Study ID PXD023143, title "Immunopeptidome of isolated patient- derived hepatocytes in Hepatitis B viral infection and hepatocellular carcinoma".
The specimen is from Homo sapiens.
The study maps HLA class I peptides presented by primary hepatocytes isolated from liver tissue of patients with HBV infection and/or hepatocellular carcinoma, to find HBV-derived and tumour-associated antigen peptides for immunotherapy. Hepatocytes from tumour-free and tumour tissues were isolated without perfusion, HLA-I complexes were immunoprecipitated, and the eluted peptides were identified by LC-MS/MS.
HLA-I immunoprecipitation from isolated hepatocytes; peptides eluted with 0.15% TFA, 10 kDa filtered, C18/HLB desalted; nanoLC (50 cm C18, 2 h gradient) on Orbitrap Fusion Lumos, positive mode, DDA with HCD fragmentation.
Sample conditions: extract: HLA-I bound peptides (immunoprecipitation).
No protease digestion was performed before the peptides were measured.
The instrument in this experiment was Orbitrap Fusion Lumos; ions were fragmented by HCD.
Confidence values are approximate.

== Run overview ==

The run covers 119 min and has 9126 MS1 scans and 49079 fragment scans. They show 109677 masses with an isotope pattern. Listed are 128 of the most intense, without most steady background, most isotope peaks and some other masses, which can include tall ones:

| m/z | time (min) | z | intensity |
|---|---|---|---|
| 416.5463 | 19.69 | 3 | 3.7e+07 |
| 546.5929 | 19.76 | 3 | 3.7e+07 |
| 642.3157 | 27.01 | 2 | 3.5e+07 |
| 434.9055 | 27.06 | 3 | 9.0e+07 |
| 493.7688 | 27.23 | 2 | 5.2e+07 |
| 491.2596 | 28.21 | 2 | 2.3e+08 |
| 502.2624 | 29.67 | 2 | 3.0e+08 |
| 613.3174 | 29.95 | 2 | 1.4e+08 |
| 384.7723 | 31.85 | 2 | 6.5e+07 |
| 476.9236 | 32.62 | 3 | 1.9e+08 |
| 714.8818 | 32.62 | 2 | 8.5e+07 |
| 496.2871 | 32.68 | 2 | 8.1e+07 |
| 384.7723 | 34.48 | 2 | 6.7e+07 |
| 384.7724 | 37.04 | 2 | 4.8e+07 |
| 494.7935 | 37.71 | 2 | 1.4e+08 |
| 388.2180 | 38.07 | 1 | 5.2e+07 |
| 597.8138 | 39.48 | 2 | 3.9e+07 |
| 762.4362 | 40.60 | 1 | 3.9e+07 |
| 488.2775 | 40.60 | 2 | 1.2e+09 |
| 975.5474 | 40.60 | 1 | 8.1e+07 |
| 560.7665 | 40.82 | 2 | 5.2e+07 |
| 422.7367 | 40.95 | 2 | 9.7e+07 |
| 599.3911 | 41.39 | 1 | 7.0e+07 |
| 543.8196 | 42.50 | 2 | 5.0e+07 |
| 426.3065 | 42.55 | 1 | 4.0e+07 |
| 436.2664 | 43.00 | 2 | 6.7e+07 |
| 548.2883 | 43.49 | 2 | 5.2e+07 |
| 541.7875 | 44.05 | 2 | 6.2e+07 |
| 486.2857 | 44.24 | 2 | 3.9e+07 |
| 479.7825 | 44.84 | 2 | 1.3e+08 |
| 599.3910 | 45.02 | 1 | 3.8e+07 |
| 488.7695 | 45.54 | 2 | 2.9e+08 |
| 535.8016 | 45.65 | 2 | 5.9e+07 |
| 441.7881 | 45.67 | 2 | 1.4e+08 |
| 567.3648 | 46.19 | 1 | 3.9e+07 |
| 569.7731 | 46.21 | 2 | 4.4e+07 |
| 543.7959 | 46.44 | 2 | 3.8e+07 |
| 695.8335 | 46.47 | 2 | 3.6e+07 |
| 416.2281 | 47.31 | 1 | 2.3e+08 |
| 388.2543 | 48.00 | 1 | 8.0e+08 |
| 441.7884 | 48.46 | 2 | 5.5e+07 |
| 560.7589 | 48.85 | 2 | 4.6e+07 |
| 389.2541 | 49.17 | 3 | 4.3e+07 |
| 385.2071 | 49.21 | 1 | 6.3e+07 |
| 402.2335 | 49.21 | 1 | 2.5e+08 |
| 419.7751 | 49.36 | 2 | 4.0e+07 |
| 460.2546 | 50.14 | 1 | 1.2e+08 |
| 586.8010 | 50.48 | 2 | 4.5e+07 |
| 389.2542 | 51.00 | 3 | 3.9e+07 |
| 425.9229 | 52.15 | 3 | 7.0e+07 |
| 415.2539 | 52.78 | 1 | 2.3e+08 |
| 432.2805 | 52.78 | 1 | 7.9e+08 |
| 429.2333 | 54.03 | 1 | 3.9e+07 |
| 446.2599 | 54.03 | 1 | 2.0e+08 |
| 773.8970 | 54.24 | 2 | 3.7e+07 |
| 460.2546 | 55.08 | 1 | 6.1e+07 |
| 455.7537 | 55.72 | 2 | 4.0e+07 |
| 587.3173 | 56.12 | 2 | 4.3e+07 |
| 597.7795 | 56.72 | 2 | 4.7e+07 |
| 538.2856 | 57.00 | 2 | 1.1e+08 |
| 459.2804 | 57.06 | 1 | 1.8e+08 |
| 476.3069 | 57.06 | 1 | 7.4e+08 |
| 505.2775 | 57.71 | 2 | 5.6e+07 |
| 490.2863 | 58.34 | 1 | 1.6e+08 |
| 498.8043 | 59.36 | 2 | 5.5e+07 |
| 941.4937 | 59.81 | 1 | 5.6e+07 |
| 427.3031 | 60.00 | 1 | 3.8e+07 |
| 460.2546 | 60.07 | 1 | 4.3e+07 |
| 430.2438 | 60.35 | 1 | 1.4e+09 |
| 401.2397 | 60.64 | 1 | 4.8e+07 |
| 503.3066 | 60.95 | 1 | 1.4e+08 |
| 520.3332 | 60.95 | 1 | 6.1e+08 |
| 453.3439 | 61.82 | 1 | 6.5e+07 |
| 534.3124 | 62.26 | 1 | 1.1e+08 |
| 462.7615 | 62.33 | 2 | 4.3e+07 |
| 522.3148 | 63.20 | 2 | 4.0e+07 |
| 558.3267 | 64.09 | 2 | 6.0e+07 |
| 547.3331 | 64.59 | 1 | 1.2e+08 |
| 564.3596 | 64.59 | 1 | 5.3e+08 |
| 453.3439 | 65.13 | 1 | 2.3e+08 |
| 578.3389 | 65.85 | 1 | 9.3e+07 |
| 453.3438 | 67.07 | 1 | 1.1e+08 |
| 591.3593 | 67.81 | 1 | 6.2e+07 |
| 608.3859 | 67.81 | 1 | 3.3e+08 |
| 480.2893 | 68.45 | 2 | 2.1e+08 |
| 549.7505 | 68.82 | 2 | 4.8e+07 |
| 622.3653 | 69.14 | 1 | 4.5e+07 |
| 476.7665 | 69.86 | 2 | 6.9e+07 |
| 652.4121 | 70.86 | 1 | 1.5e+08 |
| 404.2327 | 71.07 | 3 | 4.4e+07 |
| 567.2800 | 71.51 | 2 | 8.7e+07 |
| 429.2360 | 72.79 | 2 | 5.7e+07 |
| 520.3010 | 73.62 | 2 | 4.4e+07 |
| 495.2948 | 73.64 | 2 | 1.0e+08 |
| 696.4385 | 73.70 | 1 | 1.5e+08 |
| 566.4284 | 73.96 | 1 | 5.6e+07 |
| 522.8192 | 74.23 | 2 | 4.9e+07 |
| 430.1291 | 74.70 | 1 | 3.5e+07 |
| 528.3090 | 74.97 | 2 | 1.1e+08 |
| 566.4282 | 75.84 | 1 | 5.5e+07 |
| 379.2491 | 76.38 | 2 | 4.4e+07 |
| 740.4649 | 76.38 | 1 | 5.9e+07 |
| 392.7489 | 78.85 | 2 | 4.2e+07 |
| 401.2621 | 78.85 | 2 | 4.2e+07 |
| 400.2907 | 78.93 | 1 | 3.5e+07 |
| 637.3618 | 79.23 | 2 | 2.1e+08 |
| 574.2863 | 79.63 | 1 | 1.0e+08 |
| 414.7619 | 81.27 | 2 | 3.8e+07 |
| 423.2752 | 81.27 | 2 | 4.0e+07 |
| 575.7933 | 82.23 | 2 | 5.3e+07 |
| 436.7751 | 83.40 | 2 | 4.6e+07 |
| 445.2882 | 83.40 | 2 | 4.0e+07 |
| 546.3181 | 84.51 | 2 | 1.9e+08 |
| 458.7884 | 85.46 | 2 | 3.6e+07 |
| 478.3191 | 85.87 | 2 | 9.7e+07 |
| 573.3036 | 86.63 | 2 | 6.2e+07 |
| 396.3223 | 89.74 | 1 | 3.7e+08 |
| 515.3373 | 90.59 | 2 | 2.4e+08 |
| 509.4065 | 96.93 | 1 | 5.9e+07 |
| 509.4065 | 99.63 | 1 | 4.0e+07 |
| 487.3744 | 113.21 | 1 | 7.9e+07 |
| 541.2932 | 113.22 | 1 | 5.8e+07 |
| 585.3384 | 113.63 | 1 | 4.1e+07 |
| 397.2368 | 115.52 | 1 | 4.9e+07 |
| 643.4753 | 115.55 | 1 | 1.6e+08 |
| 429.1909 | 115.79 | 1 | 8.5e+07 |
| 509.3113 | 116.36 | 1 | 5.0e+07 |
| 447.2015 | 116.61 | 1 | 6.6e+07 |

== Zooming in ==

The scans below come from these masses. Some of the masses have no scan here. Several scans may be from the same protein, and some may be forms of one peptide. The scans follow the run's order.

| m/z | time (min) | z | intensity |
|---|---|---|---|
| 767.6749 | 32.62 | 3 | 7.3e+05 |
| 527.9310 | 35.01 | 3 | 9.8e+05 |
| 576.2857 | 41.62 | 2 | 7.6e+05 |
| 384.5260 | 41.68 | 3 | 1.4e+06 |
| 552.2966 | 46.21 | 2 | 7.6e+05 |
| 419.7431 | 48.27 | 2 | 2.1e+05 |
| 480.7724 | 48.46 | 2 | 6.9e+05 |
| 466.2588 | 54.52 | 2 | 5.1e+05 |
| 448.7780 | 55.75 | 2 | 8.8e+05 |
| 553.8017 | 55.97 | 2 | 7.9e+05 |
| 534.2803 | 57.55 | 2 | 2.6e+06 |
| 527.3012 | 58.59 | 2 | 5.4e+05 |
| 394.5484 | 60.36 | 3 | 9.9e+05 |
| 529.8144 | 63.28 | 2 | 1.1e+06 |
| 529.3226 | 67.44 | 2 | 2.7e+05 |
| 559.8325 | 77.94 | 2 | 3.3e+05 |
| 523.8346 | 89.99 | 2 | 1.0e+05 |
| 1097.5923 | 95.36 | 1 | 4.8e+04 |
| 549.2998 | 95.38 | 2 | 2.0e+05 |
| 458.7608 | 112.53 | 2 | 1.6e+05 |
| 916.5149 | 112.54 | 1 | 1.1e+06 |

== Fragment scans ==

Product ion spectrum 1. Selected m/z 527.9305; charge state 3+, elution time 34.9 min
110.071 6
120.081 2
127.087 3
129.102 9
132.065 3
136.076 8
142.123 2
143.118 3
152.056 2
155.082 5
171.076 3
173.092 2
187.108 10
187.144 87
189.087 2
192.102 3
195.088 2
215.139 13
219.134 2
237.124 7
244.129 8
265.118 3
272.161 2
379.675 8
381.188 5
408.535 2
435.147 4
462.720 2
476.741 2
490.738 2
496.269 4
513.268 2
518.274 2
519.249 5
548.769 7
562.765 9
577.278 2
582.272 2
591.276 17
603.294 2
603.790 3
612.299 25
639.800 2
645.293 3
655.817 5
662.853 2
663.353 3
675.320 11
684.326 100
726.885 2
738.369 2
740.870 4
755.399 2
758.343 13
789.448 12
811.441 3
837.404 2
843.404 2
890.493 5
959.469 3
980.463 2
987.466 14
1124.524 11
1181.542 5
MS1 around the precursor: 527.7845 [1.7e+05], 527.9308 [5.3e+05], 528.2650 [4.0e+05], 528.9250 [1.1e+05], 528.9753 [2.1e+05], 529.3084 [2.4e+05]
Putative peptide: unknown

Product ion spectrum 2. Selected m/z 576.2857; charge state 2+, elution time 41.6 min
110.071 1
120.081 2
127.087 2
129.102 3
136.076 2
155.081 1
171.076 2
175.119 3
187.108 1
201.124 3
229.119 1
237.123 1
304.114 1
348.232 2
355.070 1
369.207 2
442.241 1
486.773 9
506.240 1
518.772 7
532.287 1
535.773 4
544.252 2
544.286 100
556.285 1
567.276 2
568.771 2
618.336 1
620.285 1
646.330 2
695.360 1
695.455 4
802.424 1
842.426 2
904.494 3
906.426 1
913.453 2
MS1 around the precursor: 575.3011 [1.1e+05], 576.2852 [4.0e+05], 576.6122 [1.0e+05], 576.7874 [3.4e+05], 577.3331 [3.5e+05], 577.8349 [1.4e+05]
Putative peptide: DLFRNPSM[Oxidation]R
P(correct): 0.90
Protein: Solute carrier family 22 member 10 (SLC22A10, Q63ZE4)
Explained peaks:
110.071 1 ?
120.081 2 imm(F)
127.087 2 ?
129.102 3 ?
136.076 2 ?
155.081 1 ?
171.076 2 ?
175.119 3 y1
187.108 1 ?
201.124 3 a2
229.119 1 b2
237.123 1 ?
304.114 1 ?
348.232 2 ?
355.070 1 ?
369.207 2 ?
442.241 1 y4-CH4SO
486.773 9 y8-CH4SO++
506.240 1 y4
518.772 7 y8++
532.287 1 b4
535.773 4 ?
544.252 2 ?
544.286 100 prec-CH4SO++
556.285 1 y5-CH4SO
567.276 2 prec-H2O++
568.771 2 ?
618.336 1 a5
620.285 1 y5
646.330 2 b5
695.360 1 ?
695.455 4 ?
802.424 1 ?
842.426 2 ?
904.494 3 ?
906.426 1 y7-NH3
913.453 2 b8-CH4SO

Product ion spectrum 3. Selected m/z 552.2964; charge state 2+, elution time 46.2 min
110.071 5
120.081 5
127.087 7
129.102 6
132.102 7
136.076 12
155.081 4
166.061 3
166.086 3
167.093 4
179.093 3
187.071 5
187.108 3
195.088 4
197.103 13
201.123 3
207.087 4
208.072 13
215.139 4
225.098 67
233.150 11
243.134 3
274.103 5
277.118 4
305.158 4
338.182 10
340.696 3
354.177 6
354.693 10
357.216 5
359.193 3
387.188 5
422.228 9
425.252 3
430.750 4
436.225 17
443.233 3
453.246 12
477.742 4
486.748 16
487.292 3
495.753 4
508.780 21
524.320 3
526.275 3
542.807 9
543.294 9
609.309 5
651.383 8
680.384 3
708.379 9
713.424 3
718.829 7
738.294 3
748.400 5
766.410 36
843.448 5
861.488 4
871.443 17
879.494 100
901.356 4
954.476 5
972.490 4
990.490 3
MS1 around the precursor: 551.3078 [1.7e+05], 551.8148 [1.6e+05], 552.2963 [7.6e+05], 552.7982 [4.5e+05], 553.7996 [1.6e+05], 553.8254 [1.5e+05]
Putative peptide: SHIDRVYTL
P(correct): 0.99
Protein: Intersectin-2 (ITSN2, Q9NZM3) (or a close relative)
Explained peaks:
110.071 5 imm(H)
120.081 5 ?
127.087 7 ?
129.102 6 ?
132.102 7 y1
136.076 12 imm(Y)
155.081 4 ?
166.061 3 ?
166.086 3 ?
167.093 4 ?
179.093 3 ?
187.071 5 ?
187.108 3 ?
195.088 4 ?
197.103 13 a2
201.123 3 ?
207.087 4 b2-H2O
208.072 13 ?
215.139 4 y2-H2O
225.098 67 b2
233.150 11 y2
243.134 3 ?
274.103 5 ?
277.118 4 ?
305.158 4 b5++
338.182 10 b3
340.696 3 ?
354.177 6 ?
354.693 10 b6++
357.216 5 ?
359.193 3 ?
387.188 5 ?
422.228 9 ?
425.252 3 ?
430.750 4 ?
436.225 17 b7++
443.233 3 ?
453.246 12 ?
477.742 4 b8-H2O++
486.748 16 b8++
487.292 3 ?
495.753 4 ?
508.780 21 y8++
524.320 3 ?
526.275 3 ?
542.807 9 ?
543.294 9 prec-H2O++
609.309 5 b5
651.383 8 y5
680.384 3 a6
708.379 9 b6
713.424 3 ?
718.829 7 ?
738.294 3 ?
748.400 5 y6-H2O
766.410 36 y6
843.448 5 a7
861.488 4 y7-H2O
871.443 17 b7
879.494 100 y7
901.356 4 ?
954.476 5 b8-H2O
972.490 4 b8
990.490 3 ?

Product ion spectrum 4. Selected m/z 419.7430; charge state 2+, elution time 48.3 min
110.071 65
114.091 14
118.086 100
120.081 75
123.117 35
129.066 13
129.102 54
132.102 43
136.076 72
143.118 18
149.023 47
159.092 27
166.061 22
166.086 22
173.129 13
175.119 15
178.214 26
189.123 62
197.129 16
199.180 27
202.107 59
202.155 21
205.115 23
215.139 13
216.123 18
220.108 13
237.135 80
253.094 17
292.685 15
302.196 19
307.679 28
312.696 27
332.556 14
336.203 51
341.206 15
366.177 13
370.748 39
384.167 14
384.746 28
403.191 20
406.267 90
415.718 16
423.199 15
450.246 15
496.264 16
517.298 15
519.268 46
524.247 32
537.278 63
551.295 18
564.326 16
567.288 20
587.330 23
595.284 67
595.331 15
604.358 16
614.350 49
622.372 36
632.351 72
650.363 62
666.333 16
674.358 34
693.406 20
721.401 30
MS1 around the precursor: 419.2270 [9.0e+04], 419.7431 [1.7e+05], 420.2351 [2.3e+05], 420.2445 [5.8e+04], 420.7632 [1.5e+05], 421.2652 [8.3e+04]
Putative peptide: VHVGGSLAV
P(correct): 0.99
Protein: Kelch-like protein 21 (KLHL21, Q9UJP4)
Explained peaks:
110.071 65 imm(H)
114.091 14 ?
118.086 100 y1
120.081 75 ?
123.117 35 ?
129.066 13 ?
129.102 54 ?
132.102 43 ?
136.076 72 ?
143.118 18 ?
149.023 47 ?
159.092 27 ?
166.061 22 ?
166.086 22 ?
173.129 13 ?
175.119 15 ?
178.214 26 ?
189.123 62 y2
197.129 16 ?
199.180 27 ?
202.107 59 ?
202.155 21 ?
205.115 23 ?
215.139 13 ?
216.123 18 ?
220.108 13 ?
237.135 80 b2
253.094 17 ?
292.685 15 ?
302.196 19 ?
307.679 28 ?
312.696 27 ?
332.556 14 ?
336.203 51 b3
341.206 15 ?
366.177 13 ?
370.748 39 ?
384.167 14 ?
384.746 28 ?
403.191 20 ?
406.267 90 ?
415.718 16 ?
423.199 15 ?
450.246 15 b5
496.264 16 ?
517.298 15 ?
519.268 46 b6-H2O
524.247 32 ?
537.278 63 b6
551.295 18 ?
564.326 16 ?
567.288 20 ?
587.330 23 ?
595.284 67 ?
595.331 15 ?
604.358 16 ?
614.350 49 ?
622.372 36 a7
632.351 72 b7-H2O
650.363 62 b7
666.333 16 ?
674.358 34 ?
693.406 20 a8
721.401 30 b8

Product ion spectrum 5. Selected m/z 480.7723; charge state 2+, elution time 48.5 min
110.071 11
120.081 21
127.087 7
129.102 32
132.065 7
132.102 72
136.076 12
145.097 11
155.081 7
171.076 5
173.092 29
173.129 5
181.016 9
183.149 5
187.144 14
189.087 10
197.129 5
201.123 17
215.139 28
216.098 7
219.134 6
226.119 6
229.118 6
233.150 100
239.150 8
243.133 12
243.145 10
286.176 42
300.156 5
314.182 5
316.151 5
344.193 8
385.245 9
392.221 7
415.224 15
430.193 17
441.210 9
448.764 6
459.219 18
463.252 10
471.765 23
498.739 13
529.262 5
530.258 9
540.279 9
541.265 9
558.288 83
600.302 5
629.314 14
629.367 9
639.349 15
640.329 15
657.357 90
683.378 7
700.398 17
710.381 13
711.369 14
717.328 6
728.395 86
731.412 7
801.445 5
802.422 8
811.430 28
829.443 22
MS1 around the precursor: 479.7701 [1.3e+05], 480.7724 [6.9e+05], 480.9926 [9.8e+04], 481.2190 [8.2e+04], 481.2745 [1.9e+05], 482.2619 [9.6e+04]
Putative peptide: KNTDVVATL
P(correct): 0.99
Protein: Hepatoma-derived growth factor-related protein 2 (HDGFL2, Q7Z4V5)
Explained peaks:
110.071 11 ?
120.081 21 ?
127.087 7 ?
129.102 32 ?
132.065 7 ?
132.102 72 y1
136.076 12 ?
145.097 11 int(AT-CO)
155.081 7 int(AT-H2O)
171.076 5 ?
173.092 29 int(AT)
173.129 5 ?
181.016 9 ?
183.149 5 ?
187.144 14 ?
189.087 10 ?
197.129 5 ?
201.123 17 ?
215.139 28 y2-H2O
216.098 7 int(NT)
219.134 6 ?
226.119 6 b2-NH3
229.118 6 ?
233.150 100 y2
239.150 8 ?
243.133 12 ?
243.145 10 b2
286.176 42 y3-H2O
300.156 5 ?
314.182 5 ?
316.151 5 int(TDV)
344.193 8 b3
385.245 9 y4-H2O
392.221 7 ?
415.224 15 b8++
430.193 17 int(NTDV)
441.210 9 b4-H2O
448.764 6 ?
459.219 18 b4
463.252 10 ?
471.765 23 prec-H2O++
498.739 13 ?
529.262 5 ?
530.258 9 ?
540.279 9 b5-H2O
541.265 9 b5-NH3
558.288 83 b5
600.302 5 ?
629.314 14 ?
629.367 9 ?
639.349 15 b6-H2O
640.329 15 b6-NH3
657.357 90 b6
683.378 7 ?
700.398 17 a7
710.381 13 b7-H2O
711.369 14 b7-NH3
717.328 6 ?
728.395 86 b7
731.412 7 ?
801.445 5 a8
802.422 8 ?
811.430 28 b8-H2O
829.443 22 b8

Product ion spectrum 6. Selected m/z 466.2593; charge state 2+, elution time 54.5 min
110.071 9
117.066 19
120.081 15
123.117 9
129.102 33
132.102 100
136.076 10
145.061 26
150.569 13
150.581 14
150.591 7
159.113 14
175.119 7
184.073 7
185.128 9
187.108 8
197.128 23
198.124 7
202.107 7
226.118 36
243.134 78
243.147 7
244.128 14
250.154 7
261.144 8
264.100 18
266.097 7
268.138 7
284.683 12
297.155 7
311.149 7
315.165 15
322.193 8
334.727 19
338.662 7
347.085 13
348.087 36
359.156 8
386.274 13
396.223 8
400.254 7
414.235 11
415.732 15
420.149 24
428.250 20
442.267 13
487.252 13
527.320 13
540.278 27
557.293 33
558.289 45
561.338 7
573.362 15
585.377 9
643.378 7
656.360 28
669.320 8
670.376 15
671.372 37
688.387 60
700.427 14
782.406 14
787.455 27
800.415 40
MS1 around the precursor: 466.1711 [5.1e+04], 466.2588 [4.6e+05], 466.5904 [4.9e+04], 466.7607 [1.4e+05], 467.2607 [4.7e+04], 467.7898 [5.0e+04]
Putative peptide: GSVDKALEL
P(correct): 0.99
Protein: Antiviral innate immune response effector IFIT1 (IFIT1, P09914) (or a close relative)
Explained peaks:
110.071 9 ?
117.066 19 a2
120.081 15 ?
123.117 9 ?
129.102 33 ?
132.102 100 y1
136.076 10 ?
145.061 26 b2
150.569 13 ?
150.581 14 ?
150.591 7 ?
159.113 14 int(SV-CO)
175.119 7 ?
184.073 7 ?
185.128 9 int(AL)
187.108 8 int(SV)
197.128 23 ?
198.124 7 ?
202.107 7 ?
226.118 36 b3-H2O
243.134 78 y2-H2O
243.147 7 ?
244.128 14 b3
250.154 7 ?
261.144 8 y2
264.100 18 ?
266.097 7 ?
268.138 7 ?
284.683 12 ?
297.155 7 ?
311.149 7 ?
315.165 15 int(DKA)
322.193 8 ?
334.727 19 ?
338.662 7 ?
347.085 13 ?
348.087 36 ?
359.156 8 b4
386.274 13 ?
396.223 8 ?
400.254 7 ?
414.235 11 int(VDKA)
415.732 15 ?
420.149 24 ?
428.250 20 int(DKAL)
442.267 13 int(KALE)
487.252 13 b5
527.320 13 ?
540.278 27 b6-H2O
557.293 33 ?
558.289 45 b6
561.338 7 ?
573.362 15 y5
585.377 9 ?
643.378 7 a7
656.360 28 ?
669.320 8 ?
670.376 15 y6-H2O
671.372 37 b7
688.387 60 y6
700.427 14 ?
782.406 14 b8-H2O
787.455 27 y7
800.415 40 b8

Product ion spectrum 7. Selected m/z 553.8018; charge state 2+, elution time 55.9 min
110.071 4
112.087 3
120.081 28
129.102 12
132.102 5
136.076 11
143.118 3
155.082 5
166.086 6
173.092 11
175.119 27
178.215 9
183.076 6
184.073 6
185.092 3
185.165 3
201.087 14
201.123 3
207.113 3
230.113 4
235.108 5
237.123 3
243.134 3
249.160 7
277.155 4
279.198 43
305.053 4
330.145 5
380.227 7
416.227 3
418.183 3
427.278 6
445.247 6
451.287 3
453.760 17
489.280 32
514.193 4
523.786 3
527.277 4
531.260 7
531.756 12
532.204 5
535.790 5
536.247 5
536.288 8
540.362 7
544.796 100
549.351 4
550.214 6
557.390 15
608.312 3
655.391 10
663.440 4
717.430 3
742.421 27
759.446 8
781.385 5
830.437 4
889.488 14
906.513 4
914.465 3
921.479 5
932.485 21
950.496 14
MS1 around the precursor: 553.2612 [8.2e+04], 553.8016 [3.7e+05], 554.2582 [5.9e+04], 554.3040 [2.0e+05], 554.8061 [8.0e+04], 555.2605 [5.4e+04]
Putative peptide: EAFSDILRR
P(correct): 0.99
Protein: 17-beta-hydroxysteroid dehydrogenase type 6 (HSD17B6, O14756)
Explained peaks:
110.071 4 ?
112.087 3 imm(R-NH3)
120.081 28 imm(F)
129.102 12 ?
132.102 5 ?
136.076 11 ?
143.118 3 ?
155.082 5 ?
166.086 6 ?
173.092 11 a2
175.119 27 y1
178.215 9 ?
183.076 6 b2-H2O
184.073 6 ?
185.092 3 ?
185.165 3 ?
201.087 14 b2
201.123 3 ?
207.113 3 int(FS-CO)
230.113 4 ?
235.108 5 int(FS)
237.123 3 ?
243.134 3 ?
249.160 7 ?
277.155 4 ?
279.198 43 y4++
305.053 4 ?
330.145 5 b3-H2O
380.227 7 y6++
416.227 3 ?
418.183 3 ?
427.278 6 y3-NH3
445.247 6 y7-NH3++
451.287 3 ?
453.760 17 y7++
489.280 32 y8++
514.193 4 ?
523.786 3 ?
527.277 4 ?
531.260 7 ?
531.756 12 ?
532.204 5 b5-H2O
535.790 5 ?
536.247 5 ?
536.288 8 ?
540.362 7 y4-NH3
544.796 100 prec-H2O++
549.351 4 ?
550.214 6 b5
557.390 15 y4
608.312 3 ?
655.391 10 y5-NH3
663.440 4 ?
717.430 3 ?
742.421 27 y6-NH3
759.446 8 y6
781.385 5 ?
830.437 4 ?
889.488 14 y7-NH3
906.513 4 y7
914.465 3 b8-H2O
921.479 5 ?
932.485 21 b8
950.496 14 ?

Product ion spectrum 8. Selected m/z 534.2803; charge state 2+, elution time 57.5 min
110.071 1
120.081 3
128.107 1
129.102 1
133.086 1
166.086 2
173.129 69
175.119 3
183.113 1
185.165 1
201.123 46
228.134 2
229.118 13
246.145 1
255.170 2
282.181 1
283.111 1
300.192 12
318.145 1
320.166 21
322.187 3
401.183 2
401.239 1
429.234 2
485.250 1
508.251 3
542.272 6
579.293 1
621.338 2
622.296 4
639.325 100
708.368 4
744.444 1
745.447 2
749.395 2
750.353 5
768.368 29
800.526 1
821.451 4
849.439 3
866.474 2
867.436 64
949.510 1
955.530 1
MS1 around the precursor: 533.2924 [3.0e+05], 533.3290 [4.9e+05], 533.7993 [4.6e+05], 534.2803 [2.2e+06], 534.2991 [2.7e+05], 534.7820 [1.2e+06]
Putative peptide: SIVEPGYFR
P(correct): 0.99
Protein: 17-beta-hydroxysteroid dehydrogenase type 6 (HSD17B6, O14756)
Explained peaks:
110.071 1 ?
120.081 3 imm(F)
128.107 1 ?
129.102 1 ?
133.086 1 ?
166.086 2 ?
173.129 69 a2
175.119 3 y1
183.113 1 b2-H2O
185.165 1 ?
201.123 46 b2
228.134 2 ?
229.118 13 int(VE)
246.145 1 ?
255.170 2 ?
282.181 1 b3-H2O
283.111 1 ?
300.192 12 b3
318.145 1 int(PGY)
320.166 21 y5++
322.187 3 y2
401.183 2 ?
401.239 1 a4
429.234 2 b4
485.250 1 y3
508.251 3 ?
542.272 6 y4
579.293 1 ?
621.338 2 ?
622.296 4 y5-NH3
639.325 100 y5
708.368 4 ?
744.444 1 ?
745.447 2 ?
749.395 2 ?
750.353 5 y6-H2O
768.368 29 y6
800.526 1 ?
821.451 4 ?
849.439 3 ?
866.474 2 ?
867.436 64 y7
949.510 1 ?
955.530 1 ?

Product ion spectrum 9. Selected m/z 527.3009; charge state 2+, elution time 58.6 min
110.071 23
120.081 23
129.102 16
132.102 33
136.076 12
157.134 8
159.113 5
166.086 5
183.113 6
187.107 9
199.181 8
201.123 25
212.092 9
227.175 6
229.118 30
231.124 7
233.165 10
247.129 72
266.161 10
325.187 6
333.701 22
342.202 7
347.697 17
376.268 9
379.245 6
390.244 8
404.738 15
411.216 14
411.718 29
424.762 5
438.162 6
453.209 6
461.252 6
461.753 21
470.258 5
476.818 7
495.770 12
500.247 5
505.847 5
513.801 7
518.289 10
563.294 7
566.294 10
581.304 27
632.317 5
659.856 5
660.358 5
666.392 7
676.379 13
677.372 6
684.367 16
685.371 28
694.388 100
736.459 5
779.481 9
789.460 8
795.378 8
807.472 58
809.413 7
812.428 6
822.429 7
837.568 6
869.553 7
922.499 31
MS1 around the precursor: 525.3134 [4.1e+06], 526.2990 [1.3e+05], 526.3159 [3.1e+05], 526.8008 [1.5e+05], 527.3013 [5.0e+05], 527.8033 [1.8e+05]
Putative peptide: KHSEVLIDL
P(correct): 0.99
Protein: WD and tetratricopeptide repeats protein 1 (WDTC1, Q8N5D0)
Explained peaks:
110.071 23 imm(H)
120.081 23 ?
129.102 16 ?
132.102 33 y1
136.076 12 ?
157.134 8 ?
159.113 5 ?
166.086 5 ?
183.113 6 ?
187.107 9 ?
199.181 8 int(LI-CO)
201.123 25 ?
212.092 9 ?
227.175 6 int(LI)
229.118 30 y2-H2O
231.124 7 ?
233.165 10 ?
247.129 72 y2
266.161 10 b2
325.187 6 ?
333.701 22 ?
342.202 7 y3-H2O
347.697 17 b6++
376.268 9 ?
379.245 6 ?
390.244 8 ?
404.738 15 ?
411.216 14 ?
411.718 29 ?
424.762 5 ?
438.162 6 ?
453.209 6 int(HSEV)
461.252 6 ?
461.753 21 b8++
470.258 5 ?
476.818 7 ?
495.770 12 ?
500.247 5 ?
505.847 5 ?
513.801 7 ?
518.289 10 ?
563.294 7 b5-H2O
566.294 10 ?
581.304 27 b5
632.317 5 ?
659.856 5 ?
660.358 5 ?
666.392 7 a6
676.379 13 b6-H2O
677.372 6 ?
684.367 16 ?
685.371 28 ?
694.388 100 b6
736.459 5 ?
779.481 9 a7
789.460 8 b7-H2O
795.378 8 ?
807.472 58 b7
809.413 7 ?
812.428 6 ?
822.429 7 ?
837.568 6 ?
869.553 7 ?
922.499 31 b8

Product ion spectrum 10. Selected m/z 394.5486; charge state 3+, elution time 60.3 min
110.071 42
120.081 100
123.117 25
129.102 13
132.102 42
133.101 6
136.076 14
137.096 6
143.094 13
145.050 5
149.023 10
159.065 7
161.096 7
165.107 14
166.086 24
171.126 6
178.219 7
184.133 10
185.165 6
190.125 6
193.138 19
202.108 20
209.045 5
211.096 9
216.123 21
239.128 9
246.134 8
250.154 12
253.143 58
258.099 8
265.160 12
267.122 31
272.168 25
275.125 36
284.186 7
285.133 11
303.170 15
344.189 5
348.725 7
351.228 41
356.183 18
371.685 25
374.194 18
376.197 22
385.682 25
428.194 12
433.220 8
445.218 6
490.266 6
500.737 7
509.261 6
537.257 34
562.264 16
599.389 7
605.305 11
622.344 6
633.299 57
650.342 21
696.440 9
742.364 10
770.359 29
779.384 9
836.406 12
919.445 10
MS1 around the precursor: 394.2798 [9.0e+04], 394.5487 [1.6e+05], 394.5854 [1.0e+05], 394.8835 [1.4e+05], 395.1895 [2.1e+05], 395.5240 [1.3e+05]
Putative peptide: HHVYLEGTLL
P(correct): 0.99
Protein: Fructose-bisphosphate aldolase B (ALDOB, P05062) (or a close relative)
Explained peaks:
110.071 42 imm(H)
120.081 100 ?
123.117 25 ?
129.102 13 ?
132.102 42 y1
133.101 6 ?
136.076 14 imm(Y)
137.096 6 ?
143.094 13 ?
145.050 5 ?
149.023 10 ?
159.065 7 ?
161.096 7 ?
165.107 14 ?
166.086 24 ?
171.126 6 ?
178.219 7 ?
184.133 10 ?
185.165 6 ?
190.125 6 ?
193.138 19 ?
202.108 20 ?
209.045 5 ?
211.096 9 ?
216.123 21 ?
239.128 9 ?
246.134 8 ?
250.154 12 ?
253.143 58 ?
258.099 8 ?
265.160 12 ?
267.122 31 ?
272.168 25 ?
275.125 36 b2
284.186 7 ?
285.133 11 ?
303.170 15 ?
344.189 5 ?
348.725 7 ?
351.228 41 ?
356.183 18 b3-H2O
371.685 25 ?
374.194 18 b3
376.197 22 ?
385.682 25 ?
428.194 12 ?
433.220 8 ?
445.218 6 ?
490.266 6 ?
500.737 7 ?
509.261 6 a4
537.257 34 b4
562.264 16 ?
599.389 7 ?
605.305 11 ?
622.344 6 a5
633.299 57 ?
650.342 21 b5
696.440 9 ?
742.364 10 ?
770.359 29 ?
779.384 9 b6
836.406 12 b7
919.445 10 b8-H2O
Another precursor seems to contribute: RFEEAHFTF (3+), giving y1 166.086, b3 433.220, b4 562.264, b5 633.299, b6 770.359

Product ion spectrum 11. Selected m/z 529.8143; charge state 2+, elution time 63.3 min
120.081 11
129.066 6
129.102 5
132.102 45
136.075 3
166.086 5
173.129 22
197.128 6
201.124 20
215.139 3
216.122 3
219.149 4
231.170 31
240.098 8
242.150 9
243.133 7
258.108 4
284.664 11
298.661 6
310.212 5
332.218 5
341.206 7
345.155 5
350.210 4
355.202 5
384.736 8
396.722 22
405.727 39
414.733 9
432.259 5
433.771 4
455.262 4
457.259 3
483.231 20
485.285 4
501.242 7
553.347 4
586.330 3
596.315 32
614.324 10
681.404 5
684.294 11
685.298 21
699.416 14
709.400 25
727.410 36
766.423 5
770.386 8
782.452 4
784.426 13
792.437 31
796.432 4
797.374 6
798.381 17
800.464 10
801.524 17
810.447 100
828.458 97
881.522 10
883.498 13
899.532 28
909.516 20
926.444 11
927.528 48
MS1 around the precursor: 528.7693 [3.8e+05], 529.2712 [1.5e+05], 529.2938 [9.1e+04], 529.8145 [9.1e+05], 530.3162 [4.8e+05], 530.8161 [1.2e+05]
Putative peptide: EQSRIITVL
P(correct): 0.99
Protein: Platelet-activating factor acetylhydrolase 2, cytoplasmic (PAFAH2, Q99487)
Explained peaks:
120.081 11 ?
129.066 6 ?
129.102 5 ?
132.102 45 y1
136.075 3 ?
166.086 5 ?
173.129 22 int(TV-CO)
197.128 6 int(IT-H2O)
201.124 20 int(TV)
215.139 3 int(IT)
216.122 3 ?
219.149 4 ?
231.170 31 y2
240.098 8 b2-H2O
242.150 9 ?
243.133 7 ?
258.108 4 b2
284.664 11 ?
298.661 6 b5-H2O++
310.212 5 ?
332.218 5 y3
341.206 7 ?
345.155 5 ?
350.210 4 ?
355.202 5 b6-H2O++
384.736 8 ?
396.722 22 ?
405.727 39 b7-H2O++
414.733 9 b7++
432.259 5 ?
433.771 4 ?
455.262 4 b8-H2O++
457.259 3 ?
483.231 20 b4-H2O
485.285 4 int(QSRI)
501.242 7 b4
553.347 4 ?
586.330 3 a5
596.315 32 b5-H2O
614.324 10 b5
681.404 5 ?
684.294 11 ?
685.298 21 ?
699.416 14 a6
709.400 25 b6-H2O
727.410 36 b6
766.423 5 ?
770.386 8 ?
782.452 4 ?
784.426 13 ?
792.437 31 ?
796.432 4 ?
797.374 6 ?
798.381 17 ?
800.464 10 a7
801.524 17 y7
810.447 100 b7-H2O
828.458 97 b7
881.522 10 ?
883.498 13 ?
899.532 28 a8
909.516 20 b8-H2O
926.444 11 ?
927.528 48 b8

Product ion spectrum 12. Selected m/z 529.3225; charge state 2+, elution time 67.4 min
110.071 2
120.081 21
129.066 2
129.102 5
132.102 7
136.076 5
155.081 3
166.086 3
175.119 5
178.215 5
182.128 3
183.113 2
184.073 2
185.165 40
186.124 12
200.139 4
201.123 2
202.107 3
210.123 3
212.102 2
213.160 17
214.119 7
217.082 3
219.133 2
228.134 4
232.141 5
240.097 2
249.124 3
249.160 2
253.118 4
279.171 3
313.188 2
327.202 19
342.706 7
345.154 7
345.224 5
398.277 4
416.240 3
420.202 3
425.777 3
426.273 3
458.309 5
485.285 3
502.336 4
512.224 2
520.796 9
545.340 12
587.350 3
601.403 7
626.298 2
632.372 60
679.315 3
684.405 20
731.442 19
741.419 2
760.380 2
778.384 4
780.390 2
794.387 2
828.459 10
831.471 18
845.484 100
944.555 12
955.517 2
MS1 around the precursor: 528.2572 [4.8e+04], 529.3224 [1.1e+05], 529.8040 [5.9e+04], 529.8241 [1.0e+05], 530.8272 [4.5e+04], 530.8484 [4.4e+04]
Putative peptide: IVNVSSILGR
P(correct): 0.99
Protein: 17-beta-hydroxysteroid dehydrogenase type 6 (HSD17B6, O14756)
Explained peaks:
110.071 2 ?
120.081 21 ?
129.066 2 ?
129.102 5 ?
132.102 7 ?
136.076 5 ?
155.081 3 ?
166.086 3 ?
175.119 5 y1
178.215 5 ?
182.128 3 ?
183.113 2 int(SI-H2O)
184.073 2 ?
185.165 40 a2
186.124 12 int(VN-CO)
200.139 4 ?
201.123 2 int(SI)
202.107 3 ?
210.123 3 ?
212.102 2 ?
213.160 17 b2
214.119 7 int(VN)
217.082 3 ?
219.133 2 ?
228.134 4 ?
232.141 5 y2
240.097 2 ?
249.124 3 ?
249.160 2 ?
253.118 4 ?
279.171 3 ?
313.188 2 int(VNV)
327.202 19 b3
342.706 7 ?
345.154 7 ?
345.224 5 y3
398.277 4 a4
416.240 3 ?
420.202 3 ?
425.777 3 ?
426.273 3 b4
458.309 5 y4
485.285 3 ?
502.336 4 ?
512.224 2 ?
520.796 9 ?
545.340 12 y5
587.350 3 ?
601.403 7 ?
626.298 2 ?
632.372 60 y6
679.315 3 ?
684.405 20 ?
731.442 19 y7
741.419 2 ?
760.380 2 ?
778.384 4 ?
780.390 2 ?
794.387 2 ?
828.459 10 y8-NH3
831.471 18 ?
845.484 100 y8
944.555 12 y9
955.517 2 ?

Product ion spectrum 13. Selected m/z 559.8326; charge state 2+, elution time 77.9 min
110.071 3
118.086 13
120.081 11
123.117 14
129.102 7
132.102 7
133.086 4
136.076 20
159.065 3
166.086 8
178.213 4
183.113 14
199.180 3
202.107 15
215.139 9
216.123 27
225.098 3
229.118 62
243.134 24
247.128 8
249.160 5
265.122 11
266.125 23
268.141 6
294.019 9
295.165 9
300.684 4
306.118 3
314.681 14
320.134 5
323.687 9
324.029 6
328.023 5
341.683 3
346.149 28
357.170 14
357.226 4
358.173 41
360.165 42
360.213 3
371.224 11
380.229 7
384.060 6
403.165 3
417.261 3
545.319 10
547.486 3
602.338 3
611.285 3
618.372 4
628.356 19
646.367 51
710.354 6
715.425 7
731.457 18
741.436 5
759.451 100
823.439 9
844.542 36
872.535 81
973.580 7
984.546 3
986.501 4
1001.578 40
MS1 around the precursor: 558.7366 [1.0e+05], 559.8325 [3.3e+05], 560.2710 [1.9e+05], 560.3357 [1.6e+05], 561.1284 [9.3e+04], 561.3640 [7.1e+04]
Putative peptide: RIFQTLLEV
P(correct): 0.95
Protein: DENN domain-containing protein 11 (DENND11, A4D1U4)
Explained peaks:
110.071 3 ?
118.086 13 y1
120.081 11 imm(F)
123.117 14 ?
129.102 7 ?
132.102 7 ?
133.086 4 ?
136.076 20 ?
159.065 3 ?
166.086 8 ?
178.213 4 ?
183.113 14 ?
199.180 3 ?
202.107 15 ?
215.139 9 int(TL)
216.123 27 ?
225.098 3 ?
229.118 62 y2-H2O
243.134 24 int(LE)
247.128 8 y2
249.160 5 ?
265.122 11 ?
266.125 23 ?
268.141 6 ?
294.019 9 ?
295.165 9 ?
300.684 4 ?
306.118 3 ?
314.681 14 b5-H2O++
320.134 5 ?
323.687 9 b5++
324.029 6 ?
328.023 5 ?
341.683 3 ?
346.149 28 ?
357.170 14 ?
357.226 4 ?
358.173 41 ?
360.165 42 ?
360.213 3 y3
371.224 11 b6-H2O++
380.229 7 b6++
384.060 6 ?
403.165 3 ?
417.261 3 b3
545.319 10 b4
547.486 3 ?
602.338 3 ?
611.285 3 ?
618.372 4 a5
628.356 19 b5-H2O
646.367 51 b5
710.354 6 ?
715.425 7 ?
731.457 18 a6
741.436 5 b6-H2O
759.451 100 b6
823.439 9 ?
844.542 36 a7
872.535 81 b7
973.580 7 a8
984.546 3 b8-NH3
986.501 4 ?
1001.578 40 b8

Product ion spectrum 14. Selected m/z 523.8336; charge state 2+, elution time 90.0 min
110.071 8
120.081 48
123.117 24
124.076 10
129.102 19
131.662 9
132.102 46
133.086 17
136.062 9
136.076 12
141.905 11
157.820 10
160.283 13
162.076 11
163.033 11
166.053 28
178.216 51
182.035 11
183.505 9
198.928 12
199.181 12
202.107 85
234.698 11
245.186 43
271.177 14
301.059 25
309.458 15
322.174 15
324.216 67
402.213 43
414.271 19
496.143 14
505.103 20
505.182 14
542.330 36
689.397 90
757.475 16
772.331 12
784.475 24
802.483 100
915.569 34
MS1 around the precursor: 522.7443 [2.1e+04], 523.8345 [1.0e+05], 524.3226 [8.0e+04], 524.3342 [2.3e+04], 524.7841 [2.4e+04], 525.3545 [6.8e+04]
Putative peptide: KSVVQFLLL
P(correct): 0.95
Protein: Solute carrier family 22 member 10 (SLC22A10, Q63ZE4)
Explained peaks:
110.071 8 ?
120.081 48 imm(F)
123.117 24 ?
124.076 10 ?
129.102 19 ?
131.662 9 ?
132.102 46 y1
133.086 17 ?
136.062 9 ?
136.076 12 ?
141.905 11 ?
157.820 10 ?
160.283 13 ?
162.076 11 ?
163.033 11 ?
166.053 28 ?
178.216 51 ?
182.035 11 ?
183.505 9 ?
198.928 12 ?
199.181 12 ?
202.107 85 ?
234.698 11 ?
245.186 43 y2
271.177 14 ?
301.059 25 ?
309.458 15 ?
322.174 15 ?
324.216 67 ?
402.213 43 ?
414.271 19 b4
496.143 14 ?
505.103 20 ?
505.182 14 ?
542.330 36 b5
689.397 90 b6
757.475 16 ?
772.331 12 ?
784.475 24 b7-H2O
802.483 100 b7
915.569 34 b8

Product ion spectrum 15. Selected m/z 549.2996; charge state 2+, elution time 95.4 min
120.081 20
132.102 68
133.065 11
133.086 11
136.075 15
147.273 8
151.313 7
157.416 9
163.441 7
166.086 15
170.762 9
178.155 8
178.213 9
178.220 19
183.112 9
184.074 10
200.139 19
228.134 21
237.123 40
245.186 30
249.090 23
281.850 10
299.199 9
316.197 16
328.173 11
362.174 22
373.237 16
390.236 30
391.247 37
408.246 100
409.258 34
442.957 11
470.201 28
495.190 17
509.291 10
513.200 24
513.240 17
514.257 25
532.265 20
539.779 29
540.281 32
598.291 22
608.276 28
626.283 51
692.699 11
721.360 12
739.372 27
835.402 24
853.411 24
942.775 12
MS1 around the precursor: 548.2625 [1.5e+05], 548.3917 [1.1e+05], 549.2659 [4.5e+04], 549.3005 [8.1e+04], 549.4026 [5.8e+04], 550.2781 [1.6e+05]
Putative peptide: TYTM[Oxidation]ILNLL
P(correct): 0.99
Protein: Superkiller complex protein 2 (SKIC2, Q15477)
Explained peaks:
120.081 20 ?
132.102 68 y1
133.065 11 ?
133.086 11 ?
136.075 15 imm(Y)
147.273 8 ?
151.313 7 ?
157.416 9 ?
163.441 7 ?
166.086 15 ?
170.762 9 ?
178.155 8 ?
178.213 9 ?
178.220 19 ?
183.112 9 ?
184.074 10 ?
200.139 19 ?
228.134 21 ?
237.123 40 a2
245.186 30 y2
249.090 23 ?
281.850 10 ?
299.199 9 ?
316.197 16 ?
328.173 11 ?
362.174 22 int(TM[Oxidation]I)
373.237 16 ?
390.236 30 ?
391.247 37 ?
408.246 100 ?
409.258 34 ?
442.957 11 ?
470.201 28 ?
495.190 17 b4-H2O
509.291 10 ?
513.200 24 b4
513.240 17 ?
514.257 25 ?
532.265 20 ?
539.779 29 ?
540.281 32 ?
598.291 22 a5
608.276 28 b5-H2O
626.283 51 b5
692.699 11 ?
721.360 12 b6-H2O
739.372 27 b6
835.402 24 b7-H2O
853.411 24 b7
942.775 12 ?

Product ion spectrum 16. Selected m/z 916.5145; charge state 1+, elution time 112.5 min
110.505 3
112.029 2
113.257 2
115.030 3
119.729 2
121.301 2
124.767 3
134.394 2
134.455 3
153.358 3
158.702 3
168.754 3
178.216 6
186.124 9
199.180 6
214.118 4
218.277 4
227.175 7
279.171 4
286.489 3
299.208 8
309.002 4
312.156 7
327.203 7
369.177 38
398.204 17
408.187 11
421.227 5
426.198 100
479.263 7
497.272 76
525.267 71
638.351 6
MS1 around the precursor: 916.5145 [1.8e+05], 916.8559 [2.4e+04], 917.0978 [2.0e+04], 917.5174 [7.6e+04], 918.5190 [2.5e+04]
Putative peptide: [Gln->pyro-Glu]-QSIGGVILF
P(correct): 0.99
Protein: Fructose-bisphosphate aldolase B (ALDOB, P05062)
Explained peaks:
110.505 3 ?
112.029 2 ?
113.257 2 ?
115.030 3 ?
119.729 2 ?
121.301 2 ?
124.767 3 ?
134.394 2 ?
134.455 3 ?
153.358 3 ?
158.702 3 ?
168.754 3 ?
178.216 6 ?
186.124 9 ?
199.180 6 int(IL-CO)
214.118 4 int(GGV)
218.277 4 ?
227.175 7 int(IL)
279.171 4 y2
286.489 3 ?
299.208 8 ?
309.002 4 ?
312.156 7 b3
327.203 7 int(IGGV)
369.177 38 b4
398.204 17 a5
408.187 11 b5-H2O
421.227 5 ?
426.198 100 b5
479.263 7 ?
497.272 76 a6
525.267 71 b6
638.351 6 b7

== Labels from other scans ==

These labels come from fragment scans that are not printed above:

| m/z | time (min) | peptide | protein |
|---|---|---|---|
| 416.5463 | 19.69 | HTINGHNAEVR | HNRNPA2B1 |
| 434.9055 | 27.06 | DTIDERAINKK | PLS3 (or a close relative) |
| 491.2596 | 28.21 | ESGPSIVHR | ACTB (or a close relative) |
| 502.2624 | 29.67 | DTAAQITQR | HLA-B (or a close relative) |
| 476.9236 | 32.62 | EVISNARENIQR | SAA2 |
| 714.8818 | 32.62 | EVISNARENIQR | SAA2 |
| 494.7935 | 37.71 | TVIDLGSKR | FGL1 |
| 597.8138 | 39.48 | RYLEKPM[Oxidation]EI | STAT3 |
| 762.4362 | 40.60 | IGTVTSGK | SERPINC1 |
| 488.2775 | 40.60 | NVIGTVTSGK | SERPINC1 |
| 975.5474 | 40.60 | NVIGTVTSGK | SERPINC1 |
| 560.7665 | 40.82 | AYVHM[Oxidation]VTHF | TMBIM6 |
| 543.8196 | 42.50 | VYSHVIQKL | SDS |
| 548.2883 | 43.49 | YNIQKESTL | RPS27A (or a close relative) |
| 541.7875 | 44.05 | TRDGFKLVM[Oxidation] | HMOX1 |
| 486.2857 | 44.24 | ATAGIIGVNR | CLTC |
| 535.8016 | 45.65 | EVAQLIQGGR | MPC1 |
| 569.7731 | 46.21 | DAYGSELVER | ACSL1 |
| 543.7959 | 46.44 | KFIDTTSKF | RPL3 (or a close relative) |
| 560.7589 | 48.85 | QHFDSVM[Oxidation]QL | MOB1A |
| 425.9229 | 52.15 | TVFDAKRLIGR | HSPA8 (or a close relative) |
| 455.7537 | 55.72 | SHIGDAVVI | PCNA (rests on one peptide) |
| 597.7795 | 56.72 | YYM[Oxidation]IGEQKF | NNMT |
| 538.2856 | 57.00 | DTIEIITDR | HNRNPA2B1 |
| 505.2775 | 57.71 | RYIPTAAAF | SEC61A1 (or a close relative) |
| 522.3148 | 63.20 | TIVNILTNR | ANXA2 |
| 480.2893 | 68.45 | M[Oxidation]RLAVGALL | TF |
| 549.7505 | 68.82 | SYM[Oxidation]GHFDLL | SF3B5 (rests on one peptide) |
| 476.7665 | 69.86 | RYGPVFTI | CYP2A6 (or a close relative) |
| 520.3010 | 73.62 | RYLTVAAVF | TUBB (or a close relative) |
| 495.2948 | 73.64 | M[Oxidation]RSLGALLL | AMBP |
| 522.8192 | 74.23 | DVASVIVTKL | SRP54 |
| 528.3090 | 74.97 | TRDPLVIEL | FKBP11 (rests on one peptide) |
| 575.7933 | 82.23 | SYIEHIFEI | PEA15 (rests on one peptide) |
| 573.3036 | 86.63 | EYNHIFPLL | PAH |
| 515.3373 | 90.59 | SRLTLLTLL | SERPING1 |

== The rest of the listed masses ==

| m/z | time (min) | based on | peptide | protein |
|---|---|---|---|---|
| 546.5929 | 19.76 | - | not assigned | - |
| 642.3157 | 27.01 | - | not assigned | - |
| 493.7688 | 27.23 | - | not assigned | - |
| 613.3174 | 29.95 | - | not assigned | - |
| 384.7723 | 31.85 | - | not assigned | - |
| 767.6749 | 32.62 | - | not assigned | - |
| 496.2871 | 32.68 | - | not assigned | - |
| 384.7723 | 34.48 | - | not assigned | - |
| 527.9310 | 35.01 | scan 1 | not assigned | - |
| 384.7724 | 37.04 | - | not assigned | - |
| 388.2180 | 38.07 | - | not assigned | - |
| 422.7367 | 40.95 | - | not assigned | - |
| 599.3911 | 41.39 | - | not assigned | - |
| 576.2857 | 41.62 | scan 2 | DLFRNPSM[Oxidation]R | SLC22A10 |
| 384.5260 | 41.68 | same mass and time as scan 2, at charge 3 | DLFRNPSM[Oxidation]R | SLC22A10 |
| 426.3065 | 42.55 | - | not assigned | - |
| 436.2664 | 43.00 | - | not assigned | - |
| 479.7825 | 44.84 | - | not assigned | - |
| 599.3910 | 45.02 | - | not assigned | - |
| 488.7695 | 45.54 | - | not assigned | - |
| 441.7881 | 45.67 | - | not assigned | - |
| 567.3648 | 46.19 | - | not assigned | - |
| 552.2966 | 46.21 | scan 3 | SHIDRVYTL | ITSN2 (or a close relative) |
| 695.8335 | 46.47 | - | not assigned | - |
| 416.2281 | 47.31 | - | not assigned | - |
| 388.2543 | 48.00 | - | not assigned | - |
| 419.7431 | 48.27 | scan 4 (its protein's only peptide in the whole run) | VHVGGSLAV | KLHL21 (rests on one peptide) |
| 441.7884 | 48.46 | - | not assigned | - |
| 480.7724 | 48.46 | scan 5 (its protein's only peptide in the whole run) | KNTDVVATL | HDGFL2 (rests on one peptide) |
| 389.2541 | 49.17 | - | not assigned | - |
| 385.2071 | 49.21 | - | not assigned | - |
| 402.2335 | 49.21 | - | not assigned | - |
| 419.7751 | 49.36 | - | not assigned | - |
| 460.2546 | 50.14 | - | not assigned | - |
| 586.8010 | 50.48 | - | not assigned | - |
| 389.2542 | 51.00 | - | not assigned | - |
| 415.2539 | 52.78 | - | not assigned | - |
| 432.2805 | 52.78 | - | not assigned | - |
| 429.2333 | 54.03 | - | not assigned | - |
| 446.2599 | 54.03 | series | probably an ethoxylated polymer, in a series 44.026 Da apart in neutral mass | - |
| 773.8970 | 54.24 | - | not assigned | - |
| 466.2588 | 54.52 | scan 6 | GSVDKALEL | IFIT1 (or a close relative) |
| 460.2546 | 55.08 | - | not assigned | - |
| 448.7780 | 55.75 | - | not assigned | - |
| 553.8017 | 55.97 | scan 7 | EAFSDILRR | HSD17B6 |
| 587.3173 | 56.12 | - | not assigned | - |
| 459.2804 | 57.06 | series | probably an ethoxylated polymer, in a series 44.026 Da apart in neutral mass | - |
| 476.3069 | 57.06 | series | probably an ethoxylated polymer, in a series 44.026 Da apart in neutral mass | - |
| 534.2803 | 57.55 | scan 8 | SIVEPGYFR | HSD17B6 |
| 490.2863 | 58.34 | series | probably an ethoxylated polymer, in a series 44.026 Da apart in neutral mass | - |
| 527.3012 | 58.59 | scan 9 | KHSEVLIDL | WDTC1 |
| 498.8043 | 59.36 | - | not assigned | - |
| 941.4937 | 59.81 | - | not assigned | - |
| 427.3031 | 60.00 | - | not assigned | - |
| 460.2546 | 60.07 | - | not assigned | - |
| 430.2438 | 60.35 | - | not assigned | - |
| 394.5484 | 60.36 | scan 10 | HHVYLEGTLL | ALDOB (or a close relative) |
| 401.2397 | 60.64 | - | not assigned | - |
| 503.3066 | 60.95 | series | probably an ethoxylated polymer, in a series 44.026 Da apart in neutral mass | - |
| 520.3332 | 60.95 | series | probably an ethoxylated polymer, in a series 44.026 Da apart in neutral mass | - |
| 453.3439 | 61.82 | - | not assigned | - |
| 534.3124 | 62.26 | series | probably an ethoxylated polymer, in a series 44.026 Da apart in neutral mass | - |
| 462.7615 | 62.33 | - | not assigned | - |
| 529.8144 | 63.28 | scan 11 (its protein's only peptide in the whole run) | EQSRIITVL | PAFAH2 (rests on one peptide) |
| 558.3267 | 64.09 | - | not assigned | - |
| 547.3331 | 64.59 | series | probably an ethoxylated polymer, in a series 44.026 Da apart in neutral mass | - |
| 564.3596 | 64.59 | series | probably an ethoxylated polymer, in a series 44.026 Da apart in neutral mass | - |
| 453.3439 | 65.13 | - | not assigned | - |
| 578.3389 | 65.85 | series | probably an ethoxylated polymer, in a series 44.026 Da apart in neutral mass | - |
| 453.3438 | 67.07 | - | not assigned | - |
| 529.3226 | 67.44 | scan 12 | IVNVSSILGR | HSD17B6 |
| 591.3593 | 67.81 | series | probably an ethoxylated polymer, in a series 44.026 Da apart in neutral mass | - |
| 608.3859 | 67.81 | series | probably an ethoxylated polymer, in a series 44.026 Da apart in neutral mass | - |
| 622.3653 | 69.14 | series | probably an ethoxylated polymer, in a series 44.026 Da apart in neutral mass | - |
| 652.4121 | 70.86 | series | probably an ethoxylated polymer, in a series 44.026 Da apart in neutral mass | - |
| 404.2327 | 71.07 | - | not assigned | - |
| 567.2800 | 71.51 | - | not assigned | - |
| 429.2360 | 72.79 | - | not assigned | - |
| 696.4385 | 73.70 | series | probably an ethoxylated polymer, in a series 44.026 Da apart in neutral mass | - |
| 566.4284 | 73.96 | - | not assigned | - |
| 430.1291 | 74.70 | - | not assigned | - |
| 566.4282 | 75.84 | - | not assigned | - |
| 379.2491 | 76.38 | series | probably an ethoxylated polymer, in a series 44.026 Da apart in neutral mass | - |
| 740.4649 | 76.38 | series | probably an ethoxylated polymer, in a series 44.026 Da apart in neutral mass | - |
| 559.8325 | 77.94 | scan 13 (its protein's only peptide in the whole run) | RIFQTLLEV | DENND11 (rests on one peptide) |
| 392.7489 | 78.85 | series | probably an ethoxylated polymer, in a series 44.026 Da apart in neutral mass | - |
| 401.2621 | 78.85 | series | probably an ethoxylated polymer, in a series 44.026 Da apart in neutral mass | - |
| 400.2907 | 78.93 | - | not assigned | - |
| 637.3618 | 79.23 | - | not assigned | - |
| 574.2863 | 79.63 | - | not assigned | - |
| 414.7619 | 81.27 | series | probably an ethoxylated polymer, in a series 44.026 Da apart in neutral mass | - |
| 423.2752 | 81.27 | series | probably an ethoxylated polymer, in a series 44.026 Da apart in neutral mass | - |
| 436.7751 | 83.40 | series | probably an ethoxylated polymer, in a series 44.026 Da apart in neutral mass | - |
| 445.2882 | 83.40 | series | probably an ethoxylated polymer, in a series 44.026 Da apart in neutral mass | - |
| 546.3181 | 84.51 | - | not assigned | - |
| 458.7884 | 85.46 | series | probably an ethoxylated polymer, in a series 44.026 Da apart in neutral mass | - |
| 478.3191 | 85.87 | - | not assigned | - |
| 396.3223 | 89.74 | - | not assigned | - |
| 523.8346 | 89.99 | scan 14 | KSVVQFLLL | SLC22A10 |
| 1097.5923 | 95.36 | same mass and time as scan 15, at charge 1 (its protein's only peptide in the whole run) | TYTM[Oxidation]ILNLL | SKIC2 (rests on one peptide) |
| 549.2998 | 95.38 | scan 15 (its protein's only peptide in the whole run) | TYTM[Oxidation]ILNLL | SKIC2 (rests on one peptide) |
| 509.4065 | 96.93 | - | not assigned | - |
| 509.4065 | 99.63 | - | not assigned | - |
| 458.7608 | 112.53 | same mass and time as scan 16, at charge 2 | [Gln->pyro-Glu]-QSIGGVILF | ALDOB |
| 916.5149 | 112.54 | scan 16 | [Gln->pyro-Glu]-QSIGGVILF | ALDOB |
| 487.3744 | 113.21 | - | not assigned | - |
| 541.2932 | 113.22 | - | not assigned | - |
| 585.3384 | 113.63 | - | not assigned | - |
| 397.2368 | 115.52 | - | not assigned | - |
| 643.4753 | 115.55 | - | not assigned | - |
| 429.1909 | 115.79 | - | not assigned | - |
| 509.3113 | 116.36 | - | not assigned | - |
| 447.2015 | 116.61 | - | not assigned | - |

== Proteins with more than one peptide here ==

- Scans 2 and 14: 2 peptides of Solute carrier family 22 member 10 (SLC22A10, Q63ZE4). These scans cover residues 145-153 and 339-347 of its 541 residues.
- Scans 7, 8 and 12: 3 peptides of 17-beta-hydroxysteroid dehydrogenase type 6 (HSD17B6, O14756). These scans cover residues 159-168, 184-192 and 202-210 of its 317 residues.
- Scans 10 and 16: 2 peptides of Fructose-bisphosphate aldolase B (ALDOB, P05062). These scans cover residues 72-80 and 220-229 of its 364 residues. 1 of the peptides could also come from a close relative.